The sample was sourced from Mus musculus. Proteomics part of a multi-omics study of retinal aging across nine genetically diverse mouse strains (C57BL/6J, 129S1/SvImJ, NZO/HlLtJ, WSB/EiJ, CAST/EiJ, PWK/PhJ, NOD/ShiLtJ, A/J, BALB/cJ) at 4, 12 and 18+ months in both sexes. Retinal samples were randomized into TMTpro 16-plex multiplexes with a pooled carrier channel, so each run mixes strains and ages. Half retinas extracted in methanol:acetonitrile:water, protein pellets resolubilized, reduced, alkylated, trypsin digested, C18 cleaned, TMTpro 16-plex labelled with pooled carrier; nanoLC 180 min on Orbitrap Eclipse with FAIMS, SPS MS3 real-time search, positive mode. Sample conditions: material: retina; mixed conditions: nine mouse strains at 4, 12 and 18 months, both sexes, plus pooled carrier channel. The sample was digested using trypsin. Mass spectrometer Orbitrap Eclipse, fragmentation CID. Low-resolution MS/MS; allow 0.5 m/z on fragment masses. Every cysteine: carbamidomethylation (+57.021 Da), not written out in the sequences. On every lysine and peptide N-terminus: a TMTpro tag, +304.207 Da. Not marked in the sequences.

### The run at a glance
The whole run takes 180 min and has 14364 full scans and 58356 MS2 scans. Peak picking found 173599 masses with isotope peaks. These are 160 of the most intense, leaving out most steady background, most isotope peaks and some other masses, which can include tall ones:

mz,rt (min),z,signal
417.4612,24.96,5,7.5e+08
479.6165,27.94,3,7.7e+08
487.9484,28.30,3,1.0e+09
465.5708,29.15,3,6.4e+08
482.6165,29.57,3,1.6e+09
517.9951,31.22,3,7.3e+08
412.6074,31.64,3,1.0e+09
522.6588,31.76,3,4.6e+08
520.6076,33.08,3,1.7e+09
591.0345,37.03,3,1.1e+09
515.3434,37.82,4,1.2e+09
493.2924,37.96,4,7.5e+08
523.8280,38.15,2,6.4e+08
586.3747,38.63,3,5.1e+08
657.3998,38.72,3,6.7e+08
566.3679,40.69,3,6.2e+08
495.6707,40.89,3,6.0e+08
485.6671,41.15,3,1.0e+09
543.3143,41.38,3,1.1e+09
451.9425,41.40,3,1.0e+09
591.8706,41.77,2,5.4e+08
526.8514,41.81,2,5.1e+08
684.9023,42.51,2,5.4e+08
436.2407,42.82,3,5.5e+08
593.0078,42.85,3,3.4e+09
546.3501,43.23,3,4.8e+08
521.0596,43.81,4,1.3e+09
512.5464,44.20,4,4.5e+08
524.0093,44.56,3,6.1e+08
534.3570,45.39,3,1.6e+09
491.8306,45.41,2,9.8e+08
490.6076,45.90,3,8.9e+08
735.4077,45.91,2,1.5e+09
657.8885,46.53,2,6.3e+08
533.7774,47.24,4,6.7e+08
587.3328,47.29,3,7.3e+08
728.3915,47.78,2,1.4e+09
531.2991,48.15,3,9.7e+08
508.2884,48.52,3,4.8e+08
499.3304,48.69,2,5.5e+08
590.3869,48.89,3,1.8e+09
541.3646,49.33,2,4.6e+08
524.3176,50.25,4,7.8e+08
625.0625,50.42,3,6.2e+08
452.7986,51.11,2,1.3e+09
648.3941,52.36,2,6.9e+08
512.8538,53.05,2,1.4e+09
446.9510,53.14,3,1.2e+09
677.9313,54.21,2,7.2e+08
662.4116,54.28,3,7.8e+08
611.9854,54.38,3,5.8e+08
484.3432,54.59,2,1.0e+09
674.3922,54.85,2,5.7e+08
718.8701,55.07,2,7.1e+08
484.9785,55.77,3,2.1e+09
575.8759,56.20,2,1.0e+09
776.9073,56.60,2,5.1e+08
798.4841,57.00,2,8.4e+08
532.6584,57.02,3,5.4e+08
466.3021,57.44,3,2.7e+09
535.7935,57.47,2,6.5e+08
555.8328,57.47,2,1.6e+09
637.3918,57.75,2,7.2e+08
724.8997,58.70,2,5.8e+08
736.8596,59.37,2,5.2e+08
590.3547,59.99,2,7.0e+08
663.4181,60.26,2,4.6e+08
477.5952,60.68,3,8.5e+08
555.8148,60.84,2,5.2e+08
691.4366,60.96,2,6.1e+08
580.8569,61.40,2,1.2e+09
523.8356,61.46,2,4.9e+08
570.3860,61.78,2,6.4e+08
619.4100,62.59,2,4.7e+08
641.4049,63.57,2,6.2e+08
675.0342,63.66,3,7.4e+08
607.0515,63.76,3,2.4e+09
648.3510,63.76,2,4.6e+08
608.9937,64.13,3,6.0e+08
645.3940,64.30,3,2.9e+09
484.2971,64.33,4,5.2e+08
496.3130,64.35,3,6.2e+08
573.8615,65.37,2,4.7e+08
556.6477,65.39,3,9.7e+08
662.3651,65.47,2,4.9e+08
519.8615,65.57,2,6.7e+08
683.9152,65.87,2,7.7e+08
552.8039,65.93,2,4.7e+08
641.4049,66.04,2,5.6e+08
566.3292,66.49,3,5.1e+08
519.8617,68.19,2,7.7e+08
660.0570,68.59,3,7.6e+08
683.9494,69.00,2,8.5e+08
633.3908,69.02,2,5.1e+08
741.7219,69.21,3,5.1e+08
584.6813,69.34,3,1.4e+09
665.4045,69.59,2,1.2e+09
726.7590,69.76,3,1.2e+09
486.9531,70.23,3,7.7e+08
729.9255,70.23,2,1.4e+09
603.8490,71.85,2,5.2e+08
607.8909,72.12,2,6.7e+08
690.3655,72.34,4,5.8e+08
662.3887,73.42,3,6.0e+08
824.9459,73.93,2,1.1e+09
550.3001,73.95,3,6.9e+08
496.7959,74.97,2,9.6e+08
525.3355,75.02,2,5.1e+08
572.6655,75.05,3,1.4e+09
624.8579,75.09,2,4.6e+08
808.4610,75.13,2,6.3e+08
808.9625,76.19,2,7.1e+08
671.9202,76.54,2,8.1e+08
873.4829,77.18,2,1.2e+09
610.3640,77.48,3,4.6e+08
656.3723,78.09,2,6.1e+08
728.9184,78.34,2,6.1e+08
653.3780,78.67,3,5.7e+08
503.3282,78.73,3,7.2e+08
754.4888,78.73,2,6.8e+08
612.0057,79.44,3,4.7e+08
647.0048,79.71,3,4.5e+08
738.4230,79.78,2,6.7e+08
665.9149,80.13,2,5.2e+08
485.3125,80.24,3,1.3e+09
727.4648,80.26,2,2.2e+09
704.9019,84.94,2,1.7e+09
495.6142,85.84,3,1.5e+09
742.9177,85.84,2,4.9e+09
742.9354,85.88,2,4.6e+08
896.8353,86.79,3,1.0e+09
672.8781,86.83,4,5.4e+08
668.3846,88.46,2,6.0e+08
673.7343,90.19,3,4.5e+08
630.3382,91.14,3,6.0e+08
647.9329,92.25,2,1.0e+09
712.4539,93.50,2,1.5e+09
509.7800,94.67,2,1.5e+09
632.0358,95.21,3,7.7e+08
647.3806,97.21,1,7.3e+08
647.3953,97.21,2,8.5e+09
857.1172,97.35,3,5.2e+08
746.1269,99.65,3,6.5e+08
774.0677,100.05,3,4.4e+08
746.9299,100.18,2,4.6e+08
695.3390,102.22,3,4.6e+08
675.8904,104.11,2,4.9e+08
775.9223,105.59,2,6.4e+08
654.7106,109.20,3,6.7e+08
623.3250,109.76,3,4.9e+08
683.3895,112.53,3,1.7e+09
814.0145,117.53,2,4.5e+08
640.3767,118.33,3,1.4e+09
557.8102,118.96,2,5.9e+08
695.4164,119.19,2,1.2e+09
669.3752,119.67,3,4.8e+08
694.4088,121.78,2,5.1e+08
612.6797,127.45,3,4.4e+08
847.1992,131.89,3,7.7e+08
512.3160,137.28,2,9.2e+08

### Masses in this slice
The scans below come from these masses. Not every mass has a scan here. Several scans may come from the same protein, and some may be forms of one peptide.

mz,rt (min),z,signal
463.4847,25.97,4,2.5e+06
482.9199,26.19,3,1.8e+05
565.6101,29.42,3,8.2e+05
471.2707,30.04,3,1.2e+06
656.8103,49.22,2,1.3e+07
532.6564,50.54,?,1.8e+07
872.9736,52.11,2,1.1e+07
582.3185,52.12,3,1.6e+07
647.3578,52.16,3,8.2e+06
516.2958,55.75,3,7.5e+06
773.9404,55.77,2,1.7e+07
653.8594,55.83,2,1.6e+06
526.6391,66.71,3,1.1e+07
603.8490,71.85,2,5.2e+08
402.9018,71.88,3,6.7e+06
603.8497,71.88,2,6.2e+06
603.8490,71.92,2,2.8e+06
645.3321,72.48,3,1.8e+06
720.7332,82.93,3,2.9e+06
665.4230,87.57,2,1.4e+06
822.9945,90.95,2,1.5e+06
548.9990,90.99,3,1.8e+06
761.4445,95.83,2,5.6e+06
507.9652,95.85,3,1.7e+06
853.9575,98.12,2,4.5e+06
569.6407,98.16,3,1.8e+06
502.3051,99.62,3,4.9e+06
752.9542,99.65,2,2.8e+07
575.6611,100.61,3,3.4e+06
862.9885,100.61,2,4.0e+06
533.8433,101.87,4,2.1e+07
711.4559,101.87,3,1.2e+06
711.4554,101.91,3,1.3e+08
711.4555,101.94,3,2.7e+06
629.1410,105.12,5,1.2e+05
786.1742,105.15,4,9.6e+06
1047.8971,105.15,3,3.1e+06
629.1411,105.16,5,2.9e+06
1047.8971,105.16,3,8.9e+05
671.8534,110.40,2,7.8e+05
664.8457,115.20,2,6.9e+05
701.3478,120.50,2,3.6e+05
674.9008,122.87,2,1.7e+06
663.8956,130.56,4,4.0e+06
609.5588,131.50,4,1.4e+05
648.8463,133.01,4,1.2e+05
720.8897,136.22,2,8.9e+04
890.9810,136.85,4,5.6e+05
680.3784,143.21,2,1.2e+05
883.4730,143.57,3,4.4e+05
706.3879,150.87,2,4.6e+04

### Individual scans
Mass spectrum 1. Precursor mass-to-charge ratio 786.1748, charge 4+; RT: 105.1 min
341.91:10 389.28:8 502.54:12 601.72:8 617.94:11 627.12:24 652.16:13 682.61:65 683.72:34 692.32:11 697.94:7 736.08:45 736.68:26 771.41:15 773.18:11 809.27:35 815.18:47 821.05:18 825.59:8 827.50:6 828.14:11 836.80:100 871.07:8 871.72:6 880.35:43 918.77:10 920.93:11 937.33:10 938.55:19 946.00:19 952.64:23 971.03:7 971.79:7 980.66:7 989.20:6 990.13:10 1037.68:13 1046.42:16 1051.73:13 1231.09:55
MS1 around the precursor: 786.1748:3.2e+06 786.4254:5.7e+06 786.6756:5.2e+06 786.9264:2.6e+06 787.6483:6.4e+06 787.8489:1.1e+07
Explained peaks: y3 (389.28), y6 (682.61), y6++ (341.91), y8++ (601.72), y9++ (652.16), y11++ (736.08), y14++ (880.35), y15++ (946.00), y16++ (989.20), y17++ (1046.42), y17+++ (697.94), b4 (825.59), b5 (938.55), b6 (1051.73), b8++ (627.12), b14++ (920.93), b15++ (971.03), b17++ (1231.09), y14-H2O++ (871.07), y13++ or b12++ (836.80), y6 M+1 (683.72)
Possible sequences:
  FEEDIINSMSNSPATSKPPVTLR	0.99
Protein: Poly(rC)-binding protein 3 (Pcbp3, P57722)

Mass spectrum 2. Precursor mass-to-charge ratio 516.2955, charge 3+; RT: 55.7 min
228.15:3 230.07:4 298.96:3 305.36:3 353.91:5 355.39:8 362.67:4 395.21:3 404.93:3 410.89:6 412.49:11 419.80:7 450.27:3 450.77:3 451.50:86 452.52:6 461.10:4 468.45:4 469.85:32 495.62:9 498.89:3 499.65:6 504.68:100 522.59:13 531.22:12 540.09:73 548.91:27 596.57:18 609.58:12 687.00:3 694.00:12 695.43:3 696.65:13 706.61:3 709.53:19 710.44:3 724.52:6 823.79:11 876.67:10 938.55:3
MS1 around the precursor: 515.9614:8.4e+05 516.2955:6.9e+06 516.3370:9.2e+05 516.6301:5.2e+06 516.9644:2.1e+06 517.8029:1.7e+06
Explained peaks: y1 (451.50), y2 (522.59), y3 (609.58), y3++ (305.36), y6++ (404.93), b1 (468.45), b7 (938.55), b7++ (469.85), b9++ (548.91), b9-H2O++ (540.09), b8-H2O++ or y2-H2O (504.68), y1 M+1 (452.52)
Possible sequences:
  YSSPAAGSAK	0.90
Protein: Retinoblastoma-like protein 1 (Rbl1, Q64701)

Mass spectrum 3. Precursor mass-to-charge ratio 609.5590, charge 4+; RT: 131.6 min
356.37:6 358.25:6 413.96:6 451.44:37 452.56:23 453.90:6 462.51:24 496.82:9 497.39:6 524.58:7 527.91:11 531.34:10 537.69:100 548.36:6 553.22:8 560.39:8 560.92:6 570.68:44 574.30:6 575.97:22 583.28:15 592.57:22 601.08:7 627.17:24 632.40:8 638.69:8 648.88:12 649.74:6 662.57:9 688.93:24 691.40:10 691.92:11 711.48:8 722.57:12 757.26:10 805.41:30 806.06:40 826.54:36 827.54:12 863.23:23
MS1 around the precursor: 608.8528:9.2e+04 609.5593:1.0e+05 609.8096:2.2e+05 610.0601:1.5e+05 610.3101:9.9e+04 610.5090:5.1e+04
Explained peaks: y1 (451.44), y6++ (496.82), y7++ (570.68), y8++ (627.17), y9++ (691.40), y10++ (757.26), y11++ (805.41), y12++ (863.23), b3 (711.48), b4 (826.54), b7++ (592.57), b8++ (648.88), b9++ (722.57), b2 or b7-H2O++ (583.28), b4 M+1 (827.54)
Possible sequences:
  FMQDPMEIFVDD[-18.0106]ETK	0.30
  FMQDPMEIFVD[-18.0106]DETK	0.30
  FMQDPMEIFVDDET[-18.0106]K	0.20
  FMQDPMEIFVDDE[-18.0106]TK	0.10
Too few site-determining ions to place the modification firmly.
Protein: Spliceosome RNA helicase Ddx39b (Ddx39b, Q9Z1N5)

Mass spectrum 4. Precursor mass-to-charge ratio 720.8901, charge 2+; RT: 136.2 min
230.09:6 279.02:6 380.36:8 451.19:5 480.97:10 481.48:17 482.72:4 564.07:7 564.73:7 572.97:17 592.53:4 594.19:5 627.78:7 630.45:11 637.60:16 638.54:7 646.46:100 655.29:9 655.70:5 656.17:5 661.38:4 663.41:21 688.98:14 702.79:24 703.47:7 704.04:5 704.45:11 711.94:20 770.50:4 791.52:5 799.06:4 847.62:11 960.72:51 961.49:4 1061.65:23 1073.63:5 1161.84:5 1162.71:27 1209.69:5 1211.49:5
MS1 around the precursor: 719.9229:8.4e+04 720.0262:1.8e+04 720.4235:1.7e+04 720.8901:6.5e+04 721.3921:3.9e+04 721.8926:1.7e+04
Explained peaks: y3 (380.36), y4 (481.48), b3 (661.38), b4 (847.62), b5 (960.72), b6 (1061.65), b7 (1162.71), precursor-H2O++ (711.94)
Possible sequences:
  LDQWLTTM[+15.9949]L	0.99
Protein: Alpha-soluble NSF attachment protein (Napa, Q9DB05) (or a close relative)

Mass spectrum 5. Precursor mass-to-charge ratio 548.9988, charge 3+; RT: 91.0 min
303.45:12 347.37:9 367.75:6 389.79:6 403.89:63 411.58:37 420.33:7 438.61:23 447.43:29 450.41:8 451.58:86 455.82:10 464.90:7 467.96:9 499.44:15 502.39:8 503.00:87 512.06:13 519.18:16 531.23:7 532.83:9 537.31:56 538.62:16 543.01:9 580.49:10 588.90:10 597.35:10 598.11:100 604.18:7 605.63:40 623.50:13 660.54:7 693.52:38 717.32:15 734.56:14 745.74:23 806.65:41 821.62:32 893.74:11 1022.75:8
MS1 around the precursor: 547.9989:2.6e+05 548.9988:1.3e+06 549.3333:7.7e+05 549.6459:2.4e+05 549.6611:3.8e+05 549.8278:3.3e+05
Explained peaks: y1 (451.58), y3 (623.50), y5++ (420.33), y8++ (597.35), b2 (580.49), b3 (693.52), b3++ (347.37), b4 (806.65), b4++ (403.89), b5 (893.74), b5++ (447.43), b6 (1022.75), b6++ (512.06), b8++ (598.11), y4-H2O (734.56), y4-H2O++ (367.75), y6-H2O++ (467.96), b5-H2O++ (438.61), b6-H2O++ (503.00), b7-H2O++ (538.62)
Possible sequences:
  FQIISEATK	0.99
Protein: Neutral alpha-glucosidase C (Ganc, Q8BVW0)

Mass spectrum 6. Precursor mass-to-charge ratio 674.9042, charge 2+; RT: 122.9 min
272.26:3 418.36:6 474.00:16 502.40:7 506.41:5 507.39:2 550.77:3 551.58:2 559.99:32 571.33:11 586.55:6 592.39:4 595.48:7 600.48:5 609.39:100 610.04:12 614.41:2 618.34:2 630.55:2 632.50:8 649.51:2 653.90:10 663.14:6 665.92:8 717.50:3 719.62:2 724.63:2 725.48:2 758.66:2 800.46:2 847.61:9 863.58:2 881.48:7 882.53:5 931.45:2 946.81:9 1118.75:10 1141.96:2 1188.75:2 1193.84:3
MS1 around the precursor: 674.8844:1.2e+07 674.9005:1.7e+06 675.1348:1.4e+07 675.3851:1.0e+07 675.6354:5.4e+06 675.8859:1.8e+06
Explained peaks: y5 (502.40), y6 (630.55), y7 (717.50), b1 (418.36), b3 (632.50), b4 (719.62), b5 (847.61), b6 (946.81), b8 (1118.75), precursor-H2O++ (665.92)
Possible sequences:
  ITLSQVGDVL	0.99
Protein: Myosin light chain 1/3, skeletal muscle isoform (Myl1, P05977)

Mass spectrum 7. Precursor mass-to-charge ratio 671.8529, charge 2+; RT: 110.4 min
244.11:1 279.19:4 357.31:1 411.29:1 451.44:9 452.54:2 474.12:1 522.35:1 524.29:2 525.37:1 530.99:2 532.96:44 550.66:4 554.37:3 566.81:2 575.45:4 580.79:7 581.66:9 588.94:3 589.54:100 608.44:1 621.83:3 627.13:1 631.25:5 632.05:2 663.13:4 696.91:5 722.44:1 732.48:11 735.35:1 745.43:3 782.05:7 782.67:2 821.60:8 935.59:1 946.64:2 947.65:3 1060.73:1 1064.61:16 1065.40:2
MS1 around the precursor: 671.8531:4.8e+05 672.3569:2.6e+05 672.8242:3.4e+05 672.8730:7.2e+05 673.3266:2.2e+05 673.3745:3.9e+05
Explained peaks: y2 (279.19), b4 (722.44), b5 (821.60), b6 (935.59), b7 (1064.61), precursor-H2O++ (663.13)
Possible sequences:
  TAMNVNEIF	0.85
Protein: Ras-related protein Rab-5C (Rab5c, P35278)

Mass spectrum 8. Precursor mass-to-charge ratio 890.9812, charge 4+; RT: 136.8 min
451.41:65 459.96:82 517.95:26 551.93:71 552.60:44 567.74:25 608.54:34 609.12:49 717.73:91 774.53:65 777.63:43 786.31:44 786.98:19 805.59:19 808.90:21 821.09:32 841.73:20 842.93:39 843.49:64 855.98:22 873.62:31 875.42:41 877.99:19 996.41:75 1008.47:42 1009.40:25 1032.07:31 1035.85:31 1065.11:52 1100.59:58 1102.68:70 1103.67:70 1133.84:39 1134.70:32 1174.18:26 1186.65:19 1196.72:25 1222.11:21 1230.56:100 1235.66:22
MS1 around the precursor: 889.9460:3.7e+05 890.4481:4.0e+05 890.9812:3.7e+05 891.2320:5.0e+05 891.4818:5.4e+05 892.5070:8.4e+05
Explained peaks: y1 (451.41), y5++ (459.96), y7 (1102.68), y7++ (551.93), y8++ (608.54), y15++ (1008.47), b7++ (517.95), b8 (1133.84), b14++ (875.42), b16++ (996.41), b20++ (1230.56), b8 M+1 (1134.70)
Possible sequences:
  SILGDMLVTQALDSQNPEELPSPEQLK	0.90
Protein: 1-phosphatidylinositol 4,5-bisphosphate phosphodiesterase delta-3 (Plcd3, Q8K2J0)

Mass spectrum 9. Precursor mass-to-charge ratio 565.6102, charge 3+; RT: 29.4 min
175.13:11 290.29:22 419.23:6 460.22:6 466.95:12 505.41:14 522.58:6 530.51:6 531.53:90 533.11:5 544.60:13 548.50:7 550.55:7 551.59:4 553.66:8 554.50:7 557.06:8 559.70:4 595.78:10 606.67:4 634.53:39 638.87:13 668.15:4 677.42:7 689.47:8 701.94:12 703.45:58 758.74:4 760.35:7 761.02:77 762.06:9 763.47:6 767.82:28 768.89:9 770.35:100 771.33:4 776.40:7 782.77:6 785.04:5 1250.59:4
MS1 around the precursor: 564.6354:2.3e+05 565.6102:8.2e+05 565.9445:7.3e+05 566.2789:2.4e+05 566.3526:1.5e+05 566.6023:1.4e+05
Explained peaks: y1 (175.13), y2 (290.29), y3 (419.23), y4 (548.50), y5 (677.42), y6 (776.40), y7++ (466.95), y8++ (531.53), y9++ (595.78), b2 (505.41), b3 (634.53), b4 (763.47), b8++ (638.87), b9++ (703.45), b10++ (761.02), y8-H2O++ (522.58), a3 (606.67)
Possible sequences:
  AEEERVEEEDR	0.99
Protein: Band 4.1-like protein 3 (Epb41l3, Q9WV92)

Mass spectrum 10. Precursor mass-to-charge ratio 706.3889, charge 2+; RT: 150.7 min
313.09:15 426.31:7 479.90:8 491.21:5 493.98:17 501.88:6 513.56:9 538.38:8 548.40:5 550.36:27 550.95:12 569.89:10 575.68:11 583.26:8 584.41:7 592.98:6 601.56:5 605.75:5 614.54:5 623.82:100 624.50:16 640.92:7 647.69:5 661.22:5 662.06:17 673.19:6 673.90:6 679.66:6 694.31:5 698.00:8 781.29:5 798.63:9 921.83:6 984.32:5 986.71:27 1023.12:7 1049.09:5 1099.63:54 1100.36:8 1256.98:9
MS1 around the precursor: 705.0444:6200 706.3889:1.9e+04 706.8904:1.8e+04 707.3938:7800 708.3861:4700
Explained peaks: y2 (313.09), y3 (426.31), b1 (491.21), b2 (548.40), b6 (986.71), b7 (1099.63)
Possible sequences:
  WGPNNIIFF	0.98
Protein: Sortilin (Sort1, Q6PHU5)

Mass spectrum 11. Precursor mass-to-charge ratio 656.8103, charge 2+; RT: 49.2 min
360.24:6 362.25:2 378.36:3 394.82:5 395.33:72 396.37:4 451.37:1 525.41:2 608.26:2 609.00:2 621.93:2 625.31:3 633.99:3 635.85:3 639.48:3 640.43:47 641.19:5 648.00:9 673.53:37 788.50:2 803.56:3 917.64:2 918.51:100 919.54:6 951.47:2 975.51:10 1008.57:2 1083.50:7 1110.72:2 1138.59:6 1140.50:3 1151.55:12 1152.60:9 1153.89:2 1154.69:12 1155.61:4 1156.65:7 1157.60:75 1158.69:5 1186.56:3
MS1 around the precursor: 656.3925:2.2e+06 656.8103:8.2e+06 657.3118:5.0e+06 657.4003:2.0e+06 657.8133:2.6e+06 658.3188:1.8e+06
Explained peaks: y3 (395.33), y5 (673.53), y6++ (394.82), y7 (951.47), b2 (525.41), b3 (640.43), b4 (803.56), b5 (918.51), b6 (975.51), b7 (1138.59), y3-NH3 (378.36), precursor-H2O++ (648.00), y3 M+1 (396.37), b5 M+1 (919.54)
Possible sequences:
  GYDYDGYR	0.99
Protein: Serine/arginine-rich splicing factor 1 (Srsf1, Q6PDM2)

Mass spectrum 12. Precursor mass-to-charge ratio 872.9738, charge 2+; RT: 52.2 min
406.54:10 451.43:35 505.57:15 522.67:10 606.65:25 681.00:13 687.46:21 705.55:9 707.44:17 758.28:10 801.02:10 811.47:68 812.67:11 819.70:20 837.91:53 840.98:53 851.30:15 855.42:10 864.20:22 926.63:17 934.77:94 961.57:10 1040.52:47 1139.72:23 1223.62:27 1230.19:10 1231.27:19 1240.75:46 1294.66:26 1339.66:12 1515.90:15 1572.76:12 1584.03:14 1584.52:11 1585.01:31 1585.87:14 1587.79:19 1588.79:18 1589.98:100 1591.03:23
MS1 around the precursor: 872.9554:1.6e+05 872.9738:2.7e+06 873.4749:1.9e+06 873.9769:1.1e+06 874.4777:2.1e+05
Explained peaks: y1 (451.43), y2 (522.67), y4 (811.47), y5 (926.63), y6 (1040.52), y7 (1139.72), y8 (1240.75), y9 (1339.66), b1 (406.54), b2 (505.57), b3 (606.65), b4 (705.55), b5 (819.70), b6 (934.77), b8 (1223.62), b9 (1294.66), b4-H2O (687.46), precursor-H2O++ (864.20)
Possible sequences:
  TVTVNDCEAK	0.99
Protein: Sodium- and chloride-dependent GABA transporter 3 (Slc6a11, P31650)

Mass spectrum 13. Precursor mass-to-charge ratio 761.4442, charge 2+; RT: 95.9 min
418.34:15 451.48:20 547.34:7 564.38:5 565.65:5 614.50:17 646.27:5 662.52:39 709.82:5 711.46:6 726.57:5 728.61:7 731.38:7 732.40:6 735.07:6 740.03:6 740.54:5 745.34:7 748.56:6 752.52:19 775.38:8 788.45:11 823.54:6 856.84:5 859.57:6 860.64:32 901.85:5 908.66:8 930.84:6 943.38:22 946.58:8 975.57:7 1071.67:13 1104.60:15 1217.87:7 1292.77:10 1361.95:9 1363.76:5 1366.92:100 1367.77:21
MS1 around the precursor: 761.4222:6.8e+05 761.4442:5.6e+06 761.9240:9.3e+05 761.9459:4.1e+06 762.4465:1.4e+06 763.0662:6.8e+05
Explained peaks: y1 (451.48), y2 (614.50), y4 (860.64), y5 (975.57), y6 (1104.60), b1 (418.34), b2 (547.34), b3 (662.52), b5 (908.66), b6 (1071.67), precursor-H2O++ (752.52)
Possible sequences:
  IEDVFYK	0.98
Protein: Serine/arginine-rich splicing factor 1 (Srsf1, Q6PDM2)

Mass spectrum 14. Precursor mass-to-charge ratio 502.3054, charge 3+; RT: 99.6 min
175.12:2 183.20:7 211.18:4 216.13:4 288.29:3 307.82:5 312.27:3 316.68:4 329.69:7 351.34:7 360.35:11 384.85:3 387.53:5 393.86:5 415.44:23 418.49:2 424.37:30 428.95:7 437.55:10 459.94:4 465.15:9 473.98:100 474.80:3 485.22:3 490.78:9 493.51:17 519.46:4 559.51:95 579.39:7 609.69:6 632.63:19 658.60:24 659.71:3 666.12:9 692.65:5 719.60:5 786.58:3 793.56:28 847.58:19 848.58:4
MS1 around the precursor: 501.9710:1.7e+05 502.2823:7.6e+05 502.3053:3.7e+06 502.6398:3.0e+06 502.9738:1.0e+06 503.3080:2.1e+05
Relative to scan 6, the neutral mass is about 156.10 Da heavier. Recurring here: scan 6's b1, b3, b4 and b5. Moved by the same mass: that scan's y5 to 658.60 (y6 here), y6 to 786.58 (y7 here).
Explained peaks: y2 (288.29), y3 (387.53), y5 (559.51), y6 (658.60), y7 (786.58), y7++ (393.86), y8++ (437.55), b1 (418.49), b2 (519.46), b3 (632.63), b4 (719.60), b4++ (360.35), b5 (847.58), b5++ (424.37), b6++ (473.98), b9++ (609.69), b10++ (666.12), b5-H2O++ (415.44), b6-H2O++ (465.15), b7-H2O++ (493.51), y6 M+1 (659.71), b5 M+1 (848.58)
Possible sequences:
  ITLSQVGDVLR	0.99
Protein: Myosin light chain 1/3, skeletal muscle isoform (Myl1, P05977)

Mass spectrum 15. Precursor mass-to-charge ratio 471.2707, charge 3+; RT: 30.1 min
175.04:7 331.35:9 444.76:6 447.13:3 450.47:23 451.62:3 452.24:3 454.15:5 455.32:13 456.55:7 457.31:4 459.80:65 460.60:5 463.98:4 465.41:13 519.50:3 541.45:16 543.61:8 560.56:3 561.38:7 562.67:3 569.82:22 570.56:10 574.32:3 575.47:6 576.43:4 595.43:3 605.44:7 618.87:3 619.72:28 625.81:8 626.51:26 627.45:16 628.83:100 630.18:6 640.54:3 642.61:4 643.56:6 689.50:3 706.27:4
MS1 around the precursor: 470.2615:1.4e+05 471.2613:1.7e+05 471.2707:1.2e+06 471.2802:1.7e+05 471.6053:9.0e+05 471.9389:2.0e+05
Explained peaks: y3 (331.35), y5 (561.38), y6 (689.50), b2 (560.56), b6++ (541.45), b7++ (569.82), b8++ (619.72), precursor-H2O+++ (465.41)
Possible sequences:
  RVYQTEGVR	0.99
Protein: Solute carrier family 25 member 33 (Slc25a33, Q3TZX3)

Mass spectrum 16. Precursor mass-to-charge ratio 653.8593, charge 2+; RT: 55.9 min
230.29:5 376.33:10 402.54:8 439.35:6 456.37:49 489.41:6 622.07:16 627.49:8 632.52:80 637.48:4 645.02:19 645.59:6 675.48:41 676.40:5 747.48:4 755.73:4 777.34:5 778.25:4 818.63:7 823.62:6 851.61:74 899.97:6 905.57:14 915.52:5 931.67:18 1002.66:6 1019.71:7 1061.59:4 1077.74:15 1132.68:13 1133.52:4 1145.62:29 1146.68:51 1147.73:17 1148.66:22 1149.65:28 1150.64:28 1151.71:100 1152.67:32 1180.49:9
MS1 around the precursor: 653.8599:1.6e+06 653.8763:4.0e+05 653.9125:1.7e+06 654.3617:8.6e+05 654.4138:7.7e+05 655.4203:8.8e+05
Explained peaks: y4 (456.37), y8 (915.52), b5 (851.61), b7 (1061.59), b8 (1132.68), y4-NH3 (439.35), a3 (637.48), a5 (823.62), precursor-H2O++ (645.02), b8 M+1 (1133.52)
Possible sequences:
  SCLGEPLAR	0.98
Protein: Cytochrome P450 (Cyp2d22, Q9JKY7) (or a close relative)

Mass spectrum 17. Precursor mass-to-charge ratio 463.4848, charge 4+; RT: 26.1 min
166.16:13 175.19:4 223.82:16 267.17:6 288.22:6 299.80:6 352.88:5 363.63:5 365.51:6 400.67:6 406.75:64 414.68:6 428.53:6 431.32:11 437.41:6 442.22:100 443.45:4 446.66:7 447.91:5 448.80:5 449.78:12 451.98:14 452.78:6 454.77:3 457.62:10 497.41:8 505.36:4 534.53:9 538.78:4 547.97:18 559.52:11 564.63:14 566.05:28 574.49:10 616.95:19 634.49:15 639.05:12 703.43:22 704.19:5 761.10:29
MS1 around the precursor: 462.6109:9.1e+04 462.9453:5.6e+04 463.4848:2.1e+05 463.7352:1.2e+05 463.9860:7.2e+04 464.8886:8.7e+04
Against scan 9, the neutral mass is about 156.10 Da heavier. The peaks in common include scan 9's b2, b3, b8++, b9++, b10++ and y1.
Explained peaks: y1 (175.19), y2++ (166.16), y3++ (223.82), y4++ (288.22), y5++ (352.88), y9+++ (406.75), y10+++ (449.78), b2 (505.36), b3 (634.49), b7++ (574.49), b8++ (639.05), b9++ (703.43), b10++ (761.10)
Possible sequences:
  AEEERVEEEDRR	0.99
Protein: Band 4.1-like protein 3 (Epb41l3, Q9WV92)

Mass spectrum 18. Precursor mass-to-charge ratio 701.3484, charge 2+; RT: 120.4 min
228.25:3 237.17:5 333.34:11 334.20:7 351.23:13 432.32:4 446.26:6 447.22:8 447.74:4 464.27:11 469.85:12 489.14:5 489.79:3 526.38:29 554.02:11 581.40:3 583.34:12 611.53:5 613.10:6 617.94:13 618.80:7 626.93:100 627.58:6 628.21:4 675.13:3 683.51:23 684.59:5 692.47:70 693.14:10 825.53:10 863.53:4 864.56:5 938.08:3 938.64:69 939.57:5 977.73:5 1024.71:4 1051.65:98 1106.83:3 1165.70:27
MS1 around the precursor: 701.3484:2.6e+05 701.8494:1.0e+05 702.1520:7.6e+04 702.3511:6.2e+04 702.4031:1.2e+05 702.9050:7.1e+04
Relative to scan 1, this peptide measures about 1739.99 Da lighter. Recurring here: that scan's b4, b5 and b6.
Explained peaks: y2 (237.17), y3 (351.23), y4 (464.27), b2 (581.40), b4 (825.53), b5 (938.64), b6 (1051.65), b7 (1165.70), y4-H2O (446.26), y4-NH3 (447.22), b5 M+1 (939.57)
Possible sequences:
  FEEDIINSM	0.99
Protein: Poly(rC)-binding protein 3 (Pcbp3, P57722)

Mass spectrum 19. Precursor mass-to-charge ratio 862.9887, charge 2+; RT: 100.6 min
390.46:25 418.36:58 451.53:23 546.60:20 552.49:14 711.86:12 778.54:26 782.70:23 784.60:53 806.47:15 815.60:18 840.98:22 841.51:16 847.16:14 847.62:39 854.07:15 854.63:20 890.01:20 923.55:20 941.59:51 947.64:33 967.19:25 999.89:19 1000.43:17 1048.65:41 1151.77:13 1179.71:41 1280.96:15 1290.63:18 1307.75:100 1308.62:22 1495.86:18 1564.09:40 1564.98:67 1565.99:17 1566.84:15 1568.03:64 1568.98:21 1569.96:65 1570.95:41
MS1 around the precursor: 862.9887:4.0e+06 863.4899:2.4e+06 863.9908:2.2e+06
Explained peaks: y7 (784.60), y8 (947.64), y9 (1048.65), y10 (1179.71), y11 (1307.75), b1 (418.36), b2 (546.60), b4 (778.54), b5 (941.59), b7 (1151.77), y11-NH3 (1290.63), b5-H2O (923.55), a1 (390.46), precursor-H2O++ (854.07), y11 M+1 (1308.62)
Possible sequences:
  IQMTYPLQGLTR	0.99
Protein: Cell adhesion molecule 1 (Cadm1, Q8R5M8)

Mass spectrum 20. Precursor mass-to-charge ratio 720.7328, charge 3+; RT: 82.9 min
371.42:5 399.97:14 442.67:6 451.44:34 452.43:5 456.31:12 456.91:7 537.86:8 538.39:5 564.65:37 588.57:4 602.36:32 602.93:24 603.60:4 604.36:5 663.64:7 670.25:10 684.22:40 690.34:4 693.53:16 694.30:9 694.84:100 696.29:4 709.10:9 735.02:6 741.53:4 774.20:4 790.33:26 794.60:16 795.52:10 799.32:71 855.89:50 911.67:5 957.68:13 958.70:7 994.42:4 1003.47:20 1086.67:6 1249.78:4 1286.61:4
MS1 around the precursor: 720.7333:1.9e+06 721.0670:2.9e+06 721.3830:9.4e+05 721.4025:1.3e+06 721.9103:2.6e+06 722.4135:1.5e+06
Explained peaks: y1 (451.44), y2 (564.65), y3 (693.53), y4 (794.60), y5 (957.68), y6 (1086.67), y7 (1249.78), b3 (604.36), b4 (741.53), b4++ (371.42), b5++ (399.97), b6 (911.67), b6++ (456.31), b7++ (537.86), b8++ (602.36), b9++ (684.22), b11++ (799.32), b12++ (855.89), y1 M+1 (452.43), y4 M+1 (795.52), y5 M+1 (958.70)
Possible sequences:
  LGEHGLYEYTELK	0.99
Protein: Aldehyde dehydrogenase 1A1 (Aldh1a1, P24549) (or a close relative)

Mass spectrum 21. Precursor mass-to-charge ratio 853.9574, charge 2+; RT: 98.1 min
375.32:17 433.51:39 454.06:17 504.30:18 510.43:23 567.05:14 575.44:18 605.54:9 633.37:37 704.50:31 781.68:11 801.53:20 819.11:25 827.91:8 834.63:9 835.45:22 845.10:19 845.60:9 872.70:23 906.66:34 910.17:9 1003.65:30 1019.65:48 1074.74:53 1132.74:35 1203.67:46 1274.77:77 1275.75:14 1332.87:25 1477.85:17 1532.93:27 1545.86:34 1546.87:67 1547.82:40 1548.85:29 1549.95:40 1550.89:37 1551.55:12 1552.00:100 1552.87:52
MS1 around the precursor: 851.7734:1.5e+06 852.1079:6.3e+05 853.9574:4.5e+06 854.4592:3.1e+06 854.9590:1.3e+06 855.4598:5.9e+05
Explained peaks: y3 (375.32), y4 (504.30), y5 (575.44), y7 (801.53), y8 (872.70), y9 (1003.65), y10 (1074.74), y11 (1203.67), y12 (1274.77), b1 (433.51), b3 (633.37), b4 (704.50), b5 (835.45), b6 (906.66), b7 (1019.65), b8 (1132.74), b10 (1332.87), b12 (1532.93), a3 (605.54), precursor-H2O++ (845.10), y12 M+1 (1275.75)
Possible sequences:
  QAEAMALLAEAER	0.99
Protein: Alpha-soluble NSF attachment protein (Napa, Q9DB05)

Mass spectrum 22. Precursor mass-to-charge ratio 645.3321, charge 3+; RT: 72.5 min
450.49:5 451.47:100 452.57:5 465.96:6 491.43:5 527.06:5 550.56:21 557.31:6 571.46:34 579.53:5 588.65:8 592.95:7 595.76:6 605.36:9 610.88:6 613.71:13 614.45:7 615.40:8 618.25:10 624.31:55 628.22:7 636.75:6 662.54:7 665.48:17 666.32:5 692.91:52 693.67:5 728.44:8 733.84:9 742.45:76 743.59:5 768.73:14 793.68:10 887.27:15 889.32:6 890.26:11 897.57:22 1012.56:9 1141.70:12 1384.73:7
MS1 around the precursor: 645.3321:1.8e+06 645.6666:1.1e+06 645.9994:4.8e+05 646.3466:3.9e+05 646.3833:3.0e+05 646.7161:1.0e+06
Explained peaks: y1 (451.47), y2 (550.56), y4 (793.68), b1 (491.43), b2 (605.36), b3 (768.73), b4 (897.57), b5 (1012.56), b6 (1141.70), b6++ (571.46), b8 (1384.73), b8++ (692.91), b9++ (742.45), y3 or y8++ (665.48), y1 M+1 (452.57)
Possible sequences:
  WNYEDEQDVK	0.99
Protein: Neutral alpha-glucosidase C (Ganc, Q8BVW0)

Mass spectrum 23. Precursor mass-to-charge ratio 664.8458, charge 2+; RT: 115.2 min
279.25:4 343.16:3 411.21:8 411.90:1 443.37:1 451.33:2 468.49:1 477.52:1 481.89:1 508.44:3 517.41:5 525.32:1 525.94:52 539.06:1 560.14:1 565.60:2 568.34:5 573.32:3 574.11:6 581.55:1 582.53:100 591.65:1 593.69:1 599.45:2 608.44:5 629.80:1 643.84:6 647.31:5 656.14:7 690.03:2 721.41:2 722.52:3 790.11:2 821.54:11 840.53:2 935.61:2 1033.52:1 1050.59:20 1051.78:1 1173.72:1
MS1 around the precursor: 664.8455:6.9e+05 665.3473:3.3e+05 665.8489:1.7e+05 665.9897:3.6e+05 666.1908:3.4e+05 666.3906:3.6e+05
Explained peaks: y2 (279.25), y4 (508.44), b3 (608.44), b4 (722.52), b5 (821.54), b6 (935.61), b7 (1050.59), precursor-H2O++ (656.14), b7 M+1 (1051.78)
Possible sequences:
  TAMNVNDLF	0.99
Protein: Ras-related protein Rab-5B (Rab5b, P61021)

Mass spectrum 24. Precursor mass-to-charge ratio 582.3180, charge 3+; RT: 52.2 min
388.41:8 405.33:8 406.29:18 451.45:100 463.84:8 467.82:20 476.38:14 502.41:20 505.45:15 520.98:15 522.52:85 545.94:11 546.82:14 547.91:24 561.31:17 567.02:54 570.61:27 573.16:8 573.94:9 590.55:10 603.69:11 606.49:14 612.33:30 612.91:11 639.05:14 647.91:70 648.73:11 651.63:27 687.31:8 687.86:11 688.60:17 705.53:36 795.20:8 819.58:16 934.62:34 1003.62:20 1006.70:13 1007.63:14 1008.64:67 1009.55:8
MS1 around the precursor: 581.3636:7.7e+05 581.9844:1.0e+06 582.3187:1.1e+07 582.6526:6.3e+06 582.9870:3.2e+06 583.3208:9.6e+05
Same neutral mass as scan 12, in a different charge state and at about the same time. Recurring here: scan 12's b2, b3, b4, b5, b6, y1 and y2.
Explained peaks: y1 (451.45), y2 (522.52), y3 (651.63), y5++ (463.84), y6++ (520.98), y7++ (570.61), b2 (505.45), b3 (606.49), b4 (705.53), b5 (819.58), b6 (934.62), b6++ (467.82), b7++ (547.91), b8++ (612.33), b9++ (647.91), b9-H2O++ (639.05), b1 or y4++ (406.29)
Possible sequences:
  TVTVNDCEAK	0.99
Protein: Sodium- and chloride-dependent GABA transporter 3 (Slc6a11, P31650)

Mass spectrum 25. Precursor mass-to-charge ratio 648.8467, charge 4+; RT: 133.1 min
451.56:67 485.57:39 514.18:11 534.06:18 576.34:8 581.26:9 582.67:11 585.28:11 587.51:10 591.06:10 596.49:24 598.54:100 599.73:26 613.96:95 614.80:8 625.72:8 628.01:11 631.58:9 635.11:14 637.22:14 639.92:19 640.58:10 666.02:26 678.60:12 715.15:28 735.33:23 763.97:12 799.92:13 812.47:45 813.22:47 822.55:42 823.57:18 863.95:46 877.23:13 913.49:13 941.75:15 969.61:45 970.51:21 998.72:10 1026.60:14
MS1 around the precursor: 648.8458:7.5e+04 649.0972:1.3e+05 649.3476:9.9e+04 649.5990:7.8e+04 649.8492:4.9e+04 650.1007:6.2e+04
Explained peaks: y1 (451.56), y2 (598.54), y10++ (763.97), y11++ (812.47), b2 (596.49), b4 (822.55), b5 (969.61), b5++ (485.57), b12++ or y12-H2O++ (877.23), b13++ or y13-H2O++ (941.75), y2 M+1 (599.73), b5 M+1 (970.51)
Possible sequences:
  QYPEFPWSDVQAEIFK	0.90
Protein: Tubulin--tyrosine ligase-like protein 12 (Ttll12, Q3UDE2)

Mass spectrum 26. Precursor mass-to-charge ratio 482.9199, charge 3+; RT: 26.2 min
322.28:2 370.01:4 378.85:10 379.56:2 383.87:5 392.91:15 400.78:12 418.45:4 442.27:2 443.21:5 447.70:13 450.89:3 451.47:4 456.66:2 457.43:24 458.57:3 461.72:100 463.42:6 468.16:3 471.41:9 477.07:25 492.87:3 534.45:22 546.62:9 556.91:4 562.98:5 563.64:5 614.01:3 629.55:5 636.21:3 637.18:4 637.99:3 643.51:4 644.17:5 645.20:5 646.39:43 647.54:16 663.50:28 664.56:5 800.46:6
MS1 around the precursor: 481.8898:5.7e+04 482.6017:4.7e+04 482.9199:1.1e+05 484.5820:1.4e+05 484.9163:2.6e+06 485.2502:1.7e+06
Explained peaks: y3 (463.42), y4 (534.45), y5 (663.50), y6 (800.46), y6++ (400.78), y7++ (451.47), b1 (418.45), b2 (546.62), b4++ (392.91), b5++ (457.43), b8++ (637.18), y5-NH3 (646.39), b3-H2O (629.55), precursor-H2O+++ (477.07), y5 M+1 (664.56)
Possible sequences:
  LQTHEAQCR	0.99
Protein: Zinc finger and BTB domain-containing protein 4 (Zbtb4, Q5F293)

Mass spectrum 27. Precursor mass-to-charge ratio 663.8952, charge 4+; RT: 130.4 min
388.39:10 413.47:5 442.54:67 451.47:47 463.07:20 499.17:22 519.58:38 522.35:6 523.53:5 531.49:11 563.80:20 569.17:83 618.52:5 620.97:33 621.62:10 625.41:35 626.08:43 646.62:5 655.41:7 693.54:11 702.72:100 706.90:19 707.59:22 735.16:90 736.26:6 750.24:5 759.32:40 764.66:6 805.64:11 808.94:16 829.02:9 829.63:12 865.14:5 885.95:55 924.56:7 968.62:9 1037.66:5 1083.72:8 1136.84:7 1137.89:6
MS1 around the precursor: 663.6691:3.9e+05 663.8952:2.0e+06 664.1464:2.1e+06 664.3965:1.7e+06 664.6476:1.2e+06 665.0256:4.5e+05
Explained peaks: y1 (451.47), y2++ (442.54), y3++ (499.17), y4++ (563.80), y5++ (620.97), y6++ (702.72), y8++ (808.94), y9++ (865.14), b7 (924.56), b8 (1037.66), b8++ (519.58), b9 (1136.84), b9++ (569.17), b10++ (625.41), b11++ (706.90), b13++ (829.02), b14++ (885.95), a3 (522.35), b9 M+1 (1137.89)
Possible sequences:
  GMGGAFVLVLYDEIKK	0.99
Protein: ADP/ATP translocase 1 (Slc25a4, P48962) (or a close relative)

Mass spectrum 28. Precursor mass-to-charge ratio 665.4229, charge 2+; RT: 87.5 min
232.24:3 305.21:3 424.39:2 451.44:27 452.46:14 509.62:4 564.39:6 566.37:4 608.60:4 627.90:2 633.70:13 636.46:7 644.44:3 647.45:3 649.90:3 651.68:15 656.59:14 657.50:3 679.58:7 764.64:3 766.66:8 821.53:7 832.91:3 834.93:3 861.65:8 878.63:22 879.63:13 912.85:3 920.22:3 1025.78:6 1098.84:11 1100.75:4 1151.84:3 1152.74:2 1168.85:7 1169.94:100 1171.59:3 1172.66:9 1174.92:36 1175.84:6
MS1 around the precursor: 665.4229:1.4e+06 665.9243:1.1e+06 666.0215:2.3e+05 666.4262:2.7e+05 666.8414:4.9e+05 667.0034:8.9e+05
Explained peaks: y1 (451.44), y2 (564.39), y3 (651.68), y4 (764.64), y5 (821.53), y6 (878.63), b3 (566.37), b4 (679.58), b5 (766.66), y3-H2O (633.70), a1 (424.39), b6-H2O or y6-NH3 (861.65), precursor-H2O++ (656.59)
Possible sequences:
  FGGLSIK	0.99
Protein: Spliceosome RNA helicase Ddx39b (Ddx39b, Q9Z1N5) (or a close relative)

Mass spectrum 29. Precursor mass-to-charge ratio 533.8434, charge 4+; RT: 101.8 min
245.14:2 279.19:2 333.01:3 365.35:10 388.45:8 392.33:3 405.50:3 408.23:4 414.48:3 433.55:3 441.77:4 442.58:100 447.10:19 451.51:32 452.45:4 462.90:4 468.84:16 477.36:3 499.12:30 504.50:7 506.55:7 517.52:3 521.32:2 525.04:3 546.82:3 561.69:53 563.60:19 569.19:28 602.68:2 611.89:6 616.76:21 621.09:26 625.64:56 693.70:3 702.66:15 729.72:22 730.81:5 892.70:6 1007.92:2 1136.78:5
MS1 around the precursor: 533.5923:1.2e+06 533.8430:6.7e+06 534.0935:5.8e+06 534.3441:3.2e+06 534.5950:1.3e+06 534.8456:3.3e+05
Relative to scan 27, the neutral mass is about 520.21 Da lighter. Shared peaks include that scan's y1, y2++, y3++, y4++, y5++ and y6++. Moved by the same mass, divided by the ion's charge: scan 27's b8 to 517.52 (b2 here), b10++ to 365.35 (b4++ here), b11++ to 447.10 (b5++ here), b13++ to 569.19 (b7++ here), b14++ to 625.64 (b8++ here).
Explained peaks: y1 (451.51), y2++ (442.58), y3++ (499.12), y4++ (563.60), y5++ (621.09), y6++ (702.66), y6+++ (468.84), b2 (517.52), b4 (729.72), b4++ (365.35), b5 (892.70), b5++ (447.10), b6++ (504.50), b7 (1136.78), b7++ (569.19), b8++ (625.64), y6-H2O++ (693.70), b8-H2O++ or b3 (616.76), y1 M+1 (452.45), b4 M+1 (730.81)
Possible sequences:
  VLVLYDEIKK	0.99
Protein: ADP/ATP translocase 1 (Slc25a4, P48962) (or a close relative)

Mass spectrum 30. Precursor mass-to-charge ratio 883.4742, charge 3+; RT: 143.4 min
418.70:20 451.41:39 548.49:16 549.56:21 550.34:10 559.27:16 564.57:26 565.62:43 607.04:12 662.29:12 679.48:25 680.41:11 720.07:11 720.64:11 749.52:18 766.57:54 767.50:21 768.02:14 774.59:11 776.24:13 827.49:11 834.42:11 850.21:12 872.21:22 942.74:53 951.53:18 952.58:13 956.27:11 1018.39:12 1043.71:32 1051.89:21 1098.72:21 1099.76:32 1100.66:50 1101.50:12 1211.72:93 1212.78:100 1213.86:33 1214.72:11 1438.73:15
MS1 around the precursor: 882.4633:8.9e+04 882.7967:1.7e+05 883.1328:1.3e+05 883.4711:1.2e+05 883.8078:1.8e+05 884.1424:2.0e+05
Explained peaks: y1 (451.41), y2 (565.62), y3 (679.48), y4 (766.57), y11++ (776.24), y15++ (1051.89), b5 (951.53), b6 (1098.72), b7 (1211.72), b9++ (720.64), b11++ (850.21), b16++ (1099.76), y2-NH3 (548.49), y4-NH3 (749.52), y3 M+1 (680.41), y4 M+1 (767.50), b5 M+1 (952.58)
Possible sequences:
  IEFEQFLPMMQAISNNK	0.99
Protein: Myosin light chain 1/3, skeletal muscle isoform (Myl1, P05977)

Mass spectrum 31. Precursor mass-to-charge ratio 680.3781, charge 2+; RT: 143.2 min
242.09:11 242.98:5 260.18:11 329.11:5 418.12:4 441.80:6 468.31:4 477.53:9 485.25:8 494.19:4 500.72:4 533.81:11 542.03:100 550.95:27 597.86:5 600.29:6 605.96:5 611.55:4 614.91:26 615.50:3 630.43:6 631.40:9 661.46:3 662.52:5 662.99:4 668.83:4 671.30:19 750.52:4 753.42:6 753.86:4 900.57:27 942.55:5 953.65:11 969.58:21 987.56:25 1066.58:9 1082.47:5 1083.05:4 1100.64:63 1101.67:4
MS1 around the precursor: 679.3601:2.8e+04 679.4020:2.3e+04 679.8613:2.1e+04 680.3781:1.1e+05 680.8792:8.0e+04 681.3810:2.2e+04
Explained peaks: y2 (260.18), b1 (468.31), b4 (753.42), b5 (900.57), b6 (987.56), b7 (1100.64), b6-H2O (969.58), precursor-H2O++ (671.30), b7 M+1 (1101.67)
Possible sequences:
  YGDLFSLQL	0.99
Protein: Cytochrome P450 (Cyp2d22, Q9JKY7)

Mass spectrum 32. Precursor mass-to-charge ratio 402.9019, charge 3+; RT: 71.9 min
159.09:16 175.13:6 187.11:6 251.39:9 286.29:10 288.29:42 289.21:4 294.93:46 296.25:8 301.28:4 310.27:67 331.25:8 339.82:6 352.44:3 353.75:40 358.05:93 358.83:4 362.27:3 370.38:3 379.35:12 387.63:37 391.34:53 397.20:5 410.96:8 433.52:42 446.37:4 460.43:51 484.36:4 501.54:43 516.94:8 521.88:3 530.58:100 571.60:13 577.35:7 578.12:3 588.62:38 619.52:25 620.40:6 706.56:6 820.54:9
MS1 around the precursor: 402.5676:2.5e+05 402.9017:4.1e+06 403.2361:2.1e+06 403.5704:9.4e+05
Explained peaks: y1 (175.13), y2 (288.29), y3 (387.63), y4 (501.54), y4++ (251.39), y5 (588.62), y5++ (294.93), b1 (362.27), b2 (433.52), b3 (619.52), b4 (706.56), b4++ (353.75), b5 (820.54), b5++ (410.96), b6++ (460.43), b7++ (516.94), y3-NH3 (370.38), y5-NH3 (571.60), precursor-H2O+++ (397.20), immonium W (159.09), b3 M+1 (620.40)
Possible sequences:
  GAWSNVLR	0.99
Protein: ADP/ATP translocase 1 (Slc25a4, P48962) (or a close relative)

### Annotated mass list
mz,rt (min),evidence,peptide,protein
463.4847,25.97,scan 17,AEEERVEEEDRR,Epb41l3
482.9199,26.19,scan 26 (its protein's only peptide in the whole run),LQTHEAQCR,Zbtb4 (rests on one peptide)
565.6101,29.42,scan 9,AEEERVEEEDR,Epb41l3
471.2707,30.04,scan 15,RVYQTEGVR,Slc25a33
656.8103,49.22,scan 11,GYDYDGYR,Srsf1
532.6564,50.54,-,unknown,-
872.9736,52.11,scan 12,TVTVNDCEAK,Slc6a11
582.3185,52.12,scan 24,TVTVNDCEAK,Slc6a11
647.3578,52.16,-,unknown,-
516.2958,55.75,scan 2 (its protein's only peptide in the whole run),YSSPAAGSAK,Rbl1 (rests on one peptide)
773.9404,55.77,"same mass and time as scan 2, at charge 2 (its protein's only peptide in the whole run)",YSSPAAGSAK,Rbl1 (rests on one peptide)
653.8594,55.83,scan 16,SCLGEPLAR,Cyp2d22 (or a close relative)
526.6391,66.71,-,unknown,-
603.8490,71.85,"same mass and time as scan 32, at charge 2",GAWSNVLR,Slc25a4 (or a close relative)
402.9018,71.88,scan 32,GAWSNVLR,Slc25a4 (or a close relative)
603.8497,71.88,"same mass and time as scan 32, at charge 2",GAWSNVLR,Slc25a4 (or a close relative)
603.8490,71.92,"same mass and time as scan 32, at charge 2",GAWSNVLR,Slc25a4 (or a close relative)
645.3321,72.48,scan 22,WNYEDEQDVK,Ganc
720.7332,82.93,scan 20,LGEHGLYEYTELK,Aldh1a1 (or a close relative)
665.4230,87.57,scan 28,FGGLSIK,Ddx39b (or a close relative)
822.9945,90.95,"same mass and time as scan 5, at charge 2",FQIISEATK,Ganc
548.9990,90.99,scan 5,FQIISEATK,Ganc
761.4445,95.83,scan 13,IEDVFYK,Srsf1
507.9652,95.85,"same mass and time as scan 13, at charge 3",IEDVFYK,Srsf1
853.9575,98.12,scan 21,QAEAMALLAEAER,Napa
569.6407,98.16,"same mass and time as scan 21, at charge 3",QAEAMALLAEAER,Napa
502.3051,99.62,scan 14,ITLSQVGDVLR,Myl1
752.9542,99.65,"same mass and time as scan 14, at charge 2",ITLSQVGDVLR,Myl1
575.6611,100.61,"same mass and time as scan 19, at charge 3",IQMTYPLQGLTR,Cadm1
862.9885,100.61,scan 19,IQMTYPLQGLTR,Cadm1
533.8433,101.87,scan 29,VLVLYDEIKK,Slc25a4 (or a close relative)
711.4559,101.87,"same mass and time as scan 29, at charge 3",VLVLYDEIKK,Slc25a4 (or a close relative)
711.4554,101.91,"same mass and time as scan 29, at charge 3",VLVLYDEIKK,Slc25a4 (or a close relative)
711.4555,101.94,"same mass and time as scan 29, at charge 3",VLVLYDEIKK,Slc25a4 (or a close relative)
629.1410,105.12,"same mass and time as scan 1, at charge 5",FEEDIINSMSNSPATSKPPVTLR,Pcbp3
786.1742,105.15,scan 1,FEEDIINSMSNSPATSKPPVTLR,Pcbp3
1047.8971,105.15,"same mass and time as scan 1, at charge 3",FEEDIINSMSNSPATSKPPVTLR,Pcbp3
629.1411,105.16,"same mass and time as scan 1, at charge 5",FEEDIINSMSNSPATSKPPVTLR,Pcbp3
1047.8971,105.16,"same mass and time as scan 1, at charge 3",FEEDIINSMSNSPATSKPPVTLR,Pcbp3
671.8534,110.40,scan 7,TAMNVNEIF,Rab5c
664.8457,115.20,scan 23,TAMNVNDLF,Rab5b
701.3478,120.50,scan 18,FEEDIINSM,Pcbp3
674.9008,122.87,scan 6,ITLSQVGDVL,Myl1
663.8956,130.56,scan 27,GMGGAFVLVLYDEIKK,Slc25a4 (or a close relative)
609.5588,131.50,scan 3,FMQDPMEIFVDD[-18.0106]ETK (site uncertain),Ddx39b
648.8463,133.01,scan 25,QYPEFPWSDVQAEIFK,Ttll12
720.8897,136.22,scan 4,LDQWLTTM[+15.9949]L,Napa (or a close relative)
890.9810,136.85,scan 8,SILGDMLVTQALDSQNPEELPSPEQLK,Plcd3
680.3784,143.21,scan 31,YGDLFSLQL,Cyp2d22
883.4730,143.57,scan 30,IEFEQFLPMMQAISNNK,Myl1
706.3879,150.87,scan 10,WGPNNIIFF,Sort1

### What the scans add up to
- Scans 1 and 18: 2 peptides of Poly(rC)-binding protein 3 (Pcbp3, P57722). These scans cover residues 111-133 of its 371 residues.
- Scans 3 and 28: 2 peptides of Spliceosome RNA helicase Ddx39b (Ddx39b, Q9Z1N5). These scans cover residues 149-155 and 242-256 of its 428 residues. 1 of the peptides could also come from a close relative.
- Scans 4 and 21: 2 peptides of Alpha-soluble NSF attachment protein (Napa, Q9DB05). These scans cover residues 7-19 and 272-280 of its 295 residues. 1 of the peptides could also come from a close relative.
- Scans 5 and 22: 2 peptides of Neutral alpha-glucosidase C (Ganc, Q8BVW0). These scans cover residues 59-67 and 354-363 of its 898 residues.
- Scans 6, 14 and 30: 3 peptides of Myosin light chain 1/3, skeletal muscle isoform (Myl1, P05977). These scans cover residues 64-74 and 102-118 of its 188 residues.
- Scans 9 and 17: 2 peptides of Band 4.1-like protein 3 (Epb41l3, Q9WV92). These scans cover residues 500-511 of its 929 residues.
- Scans 11 and 13: 2 peptides of Serine/arginine-rich splicing factor 1 (Srsf1, Q6PDM2). These scans cover residues 32-38 and 76-83 of its 248 residues.
- Scans 16 and 31: 2 peptides of Cytochrome P450 (Cyp2d22, Q9JKY7). These scans cover residues 68-76 and 445-453 of its 500 residues. 1 of the peptides could also come from a close relative.
- Scans 27, 29 and 32: 3 peptides of ADP/ATP translocase 1 (Slc25a4, P48962). These scans cover residues 273-296 of its 298 residues. Each could also come from a close relative.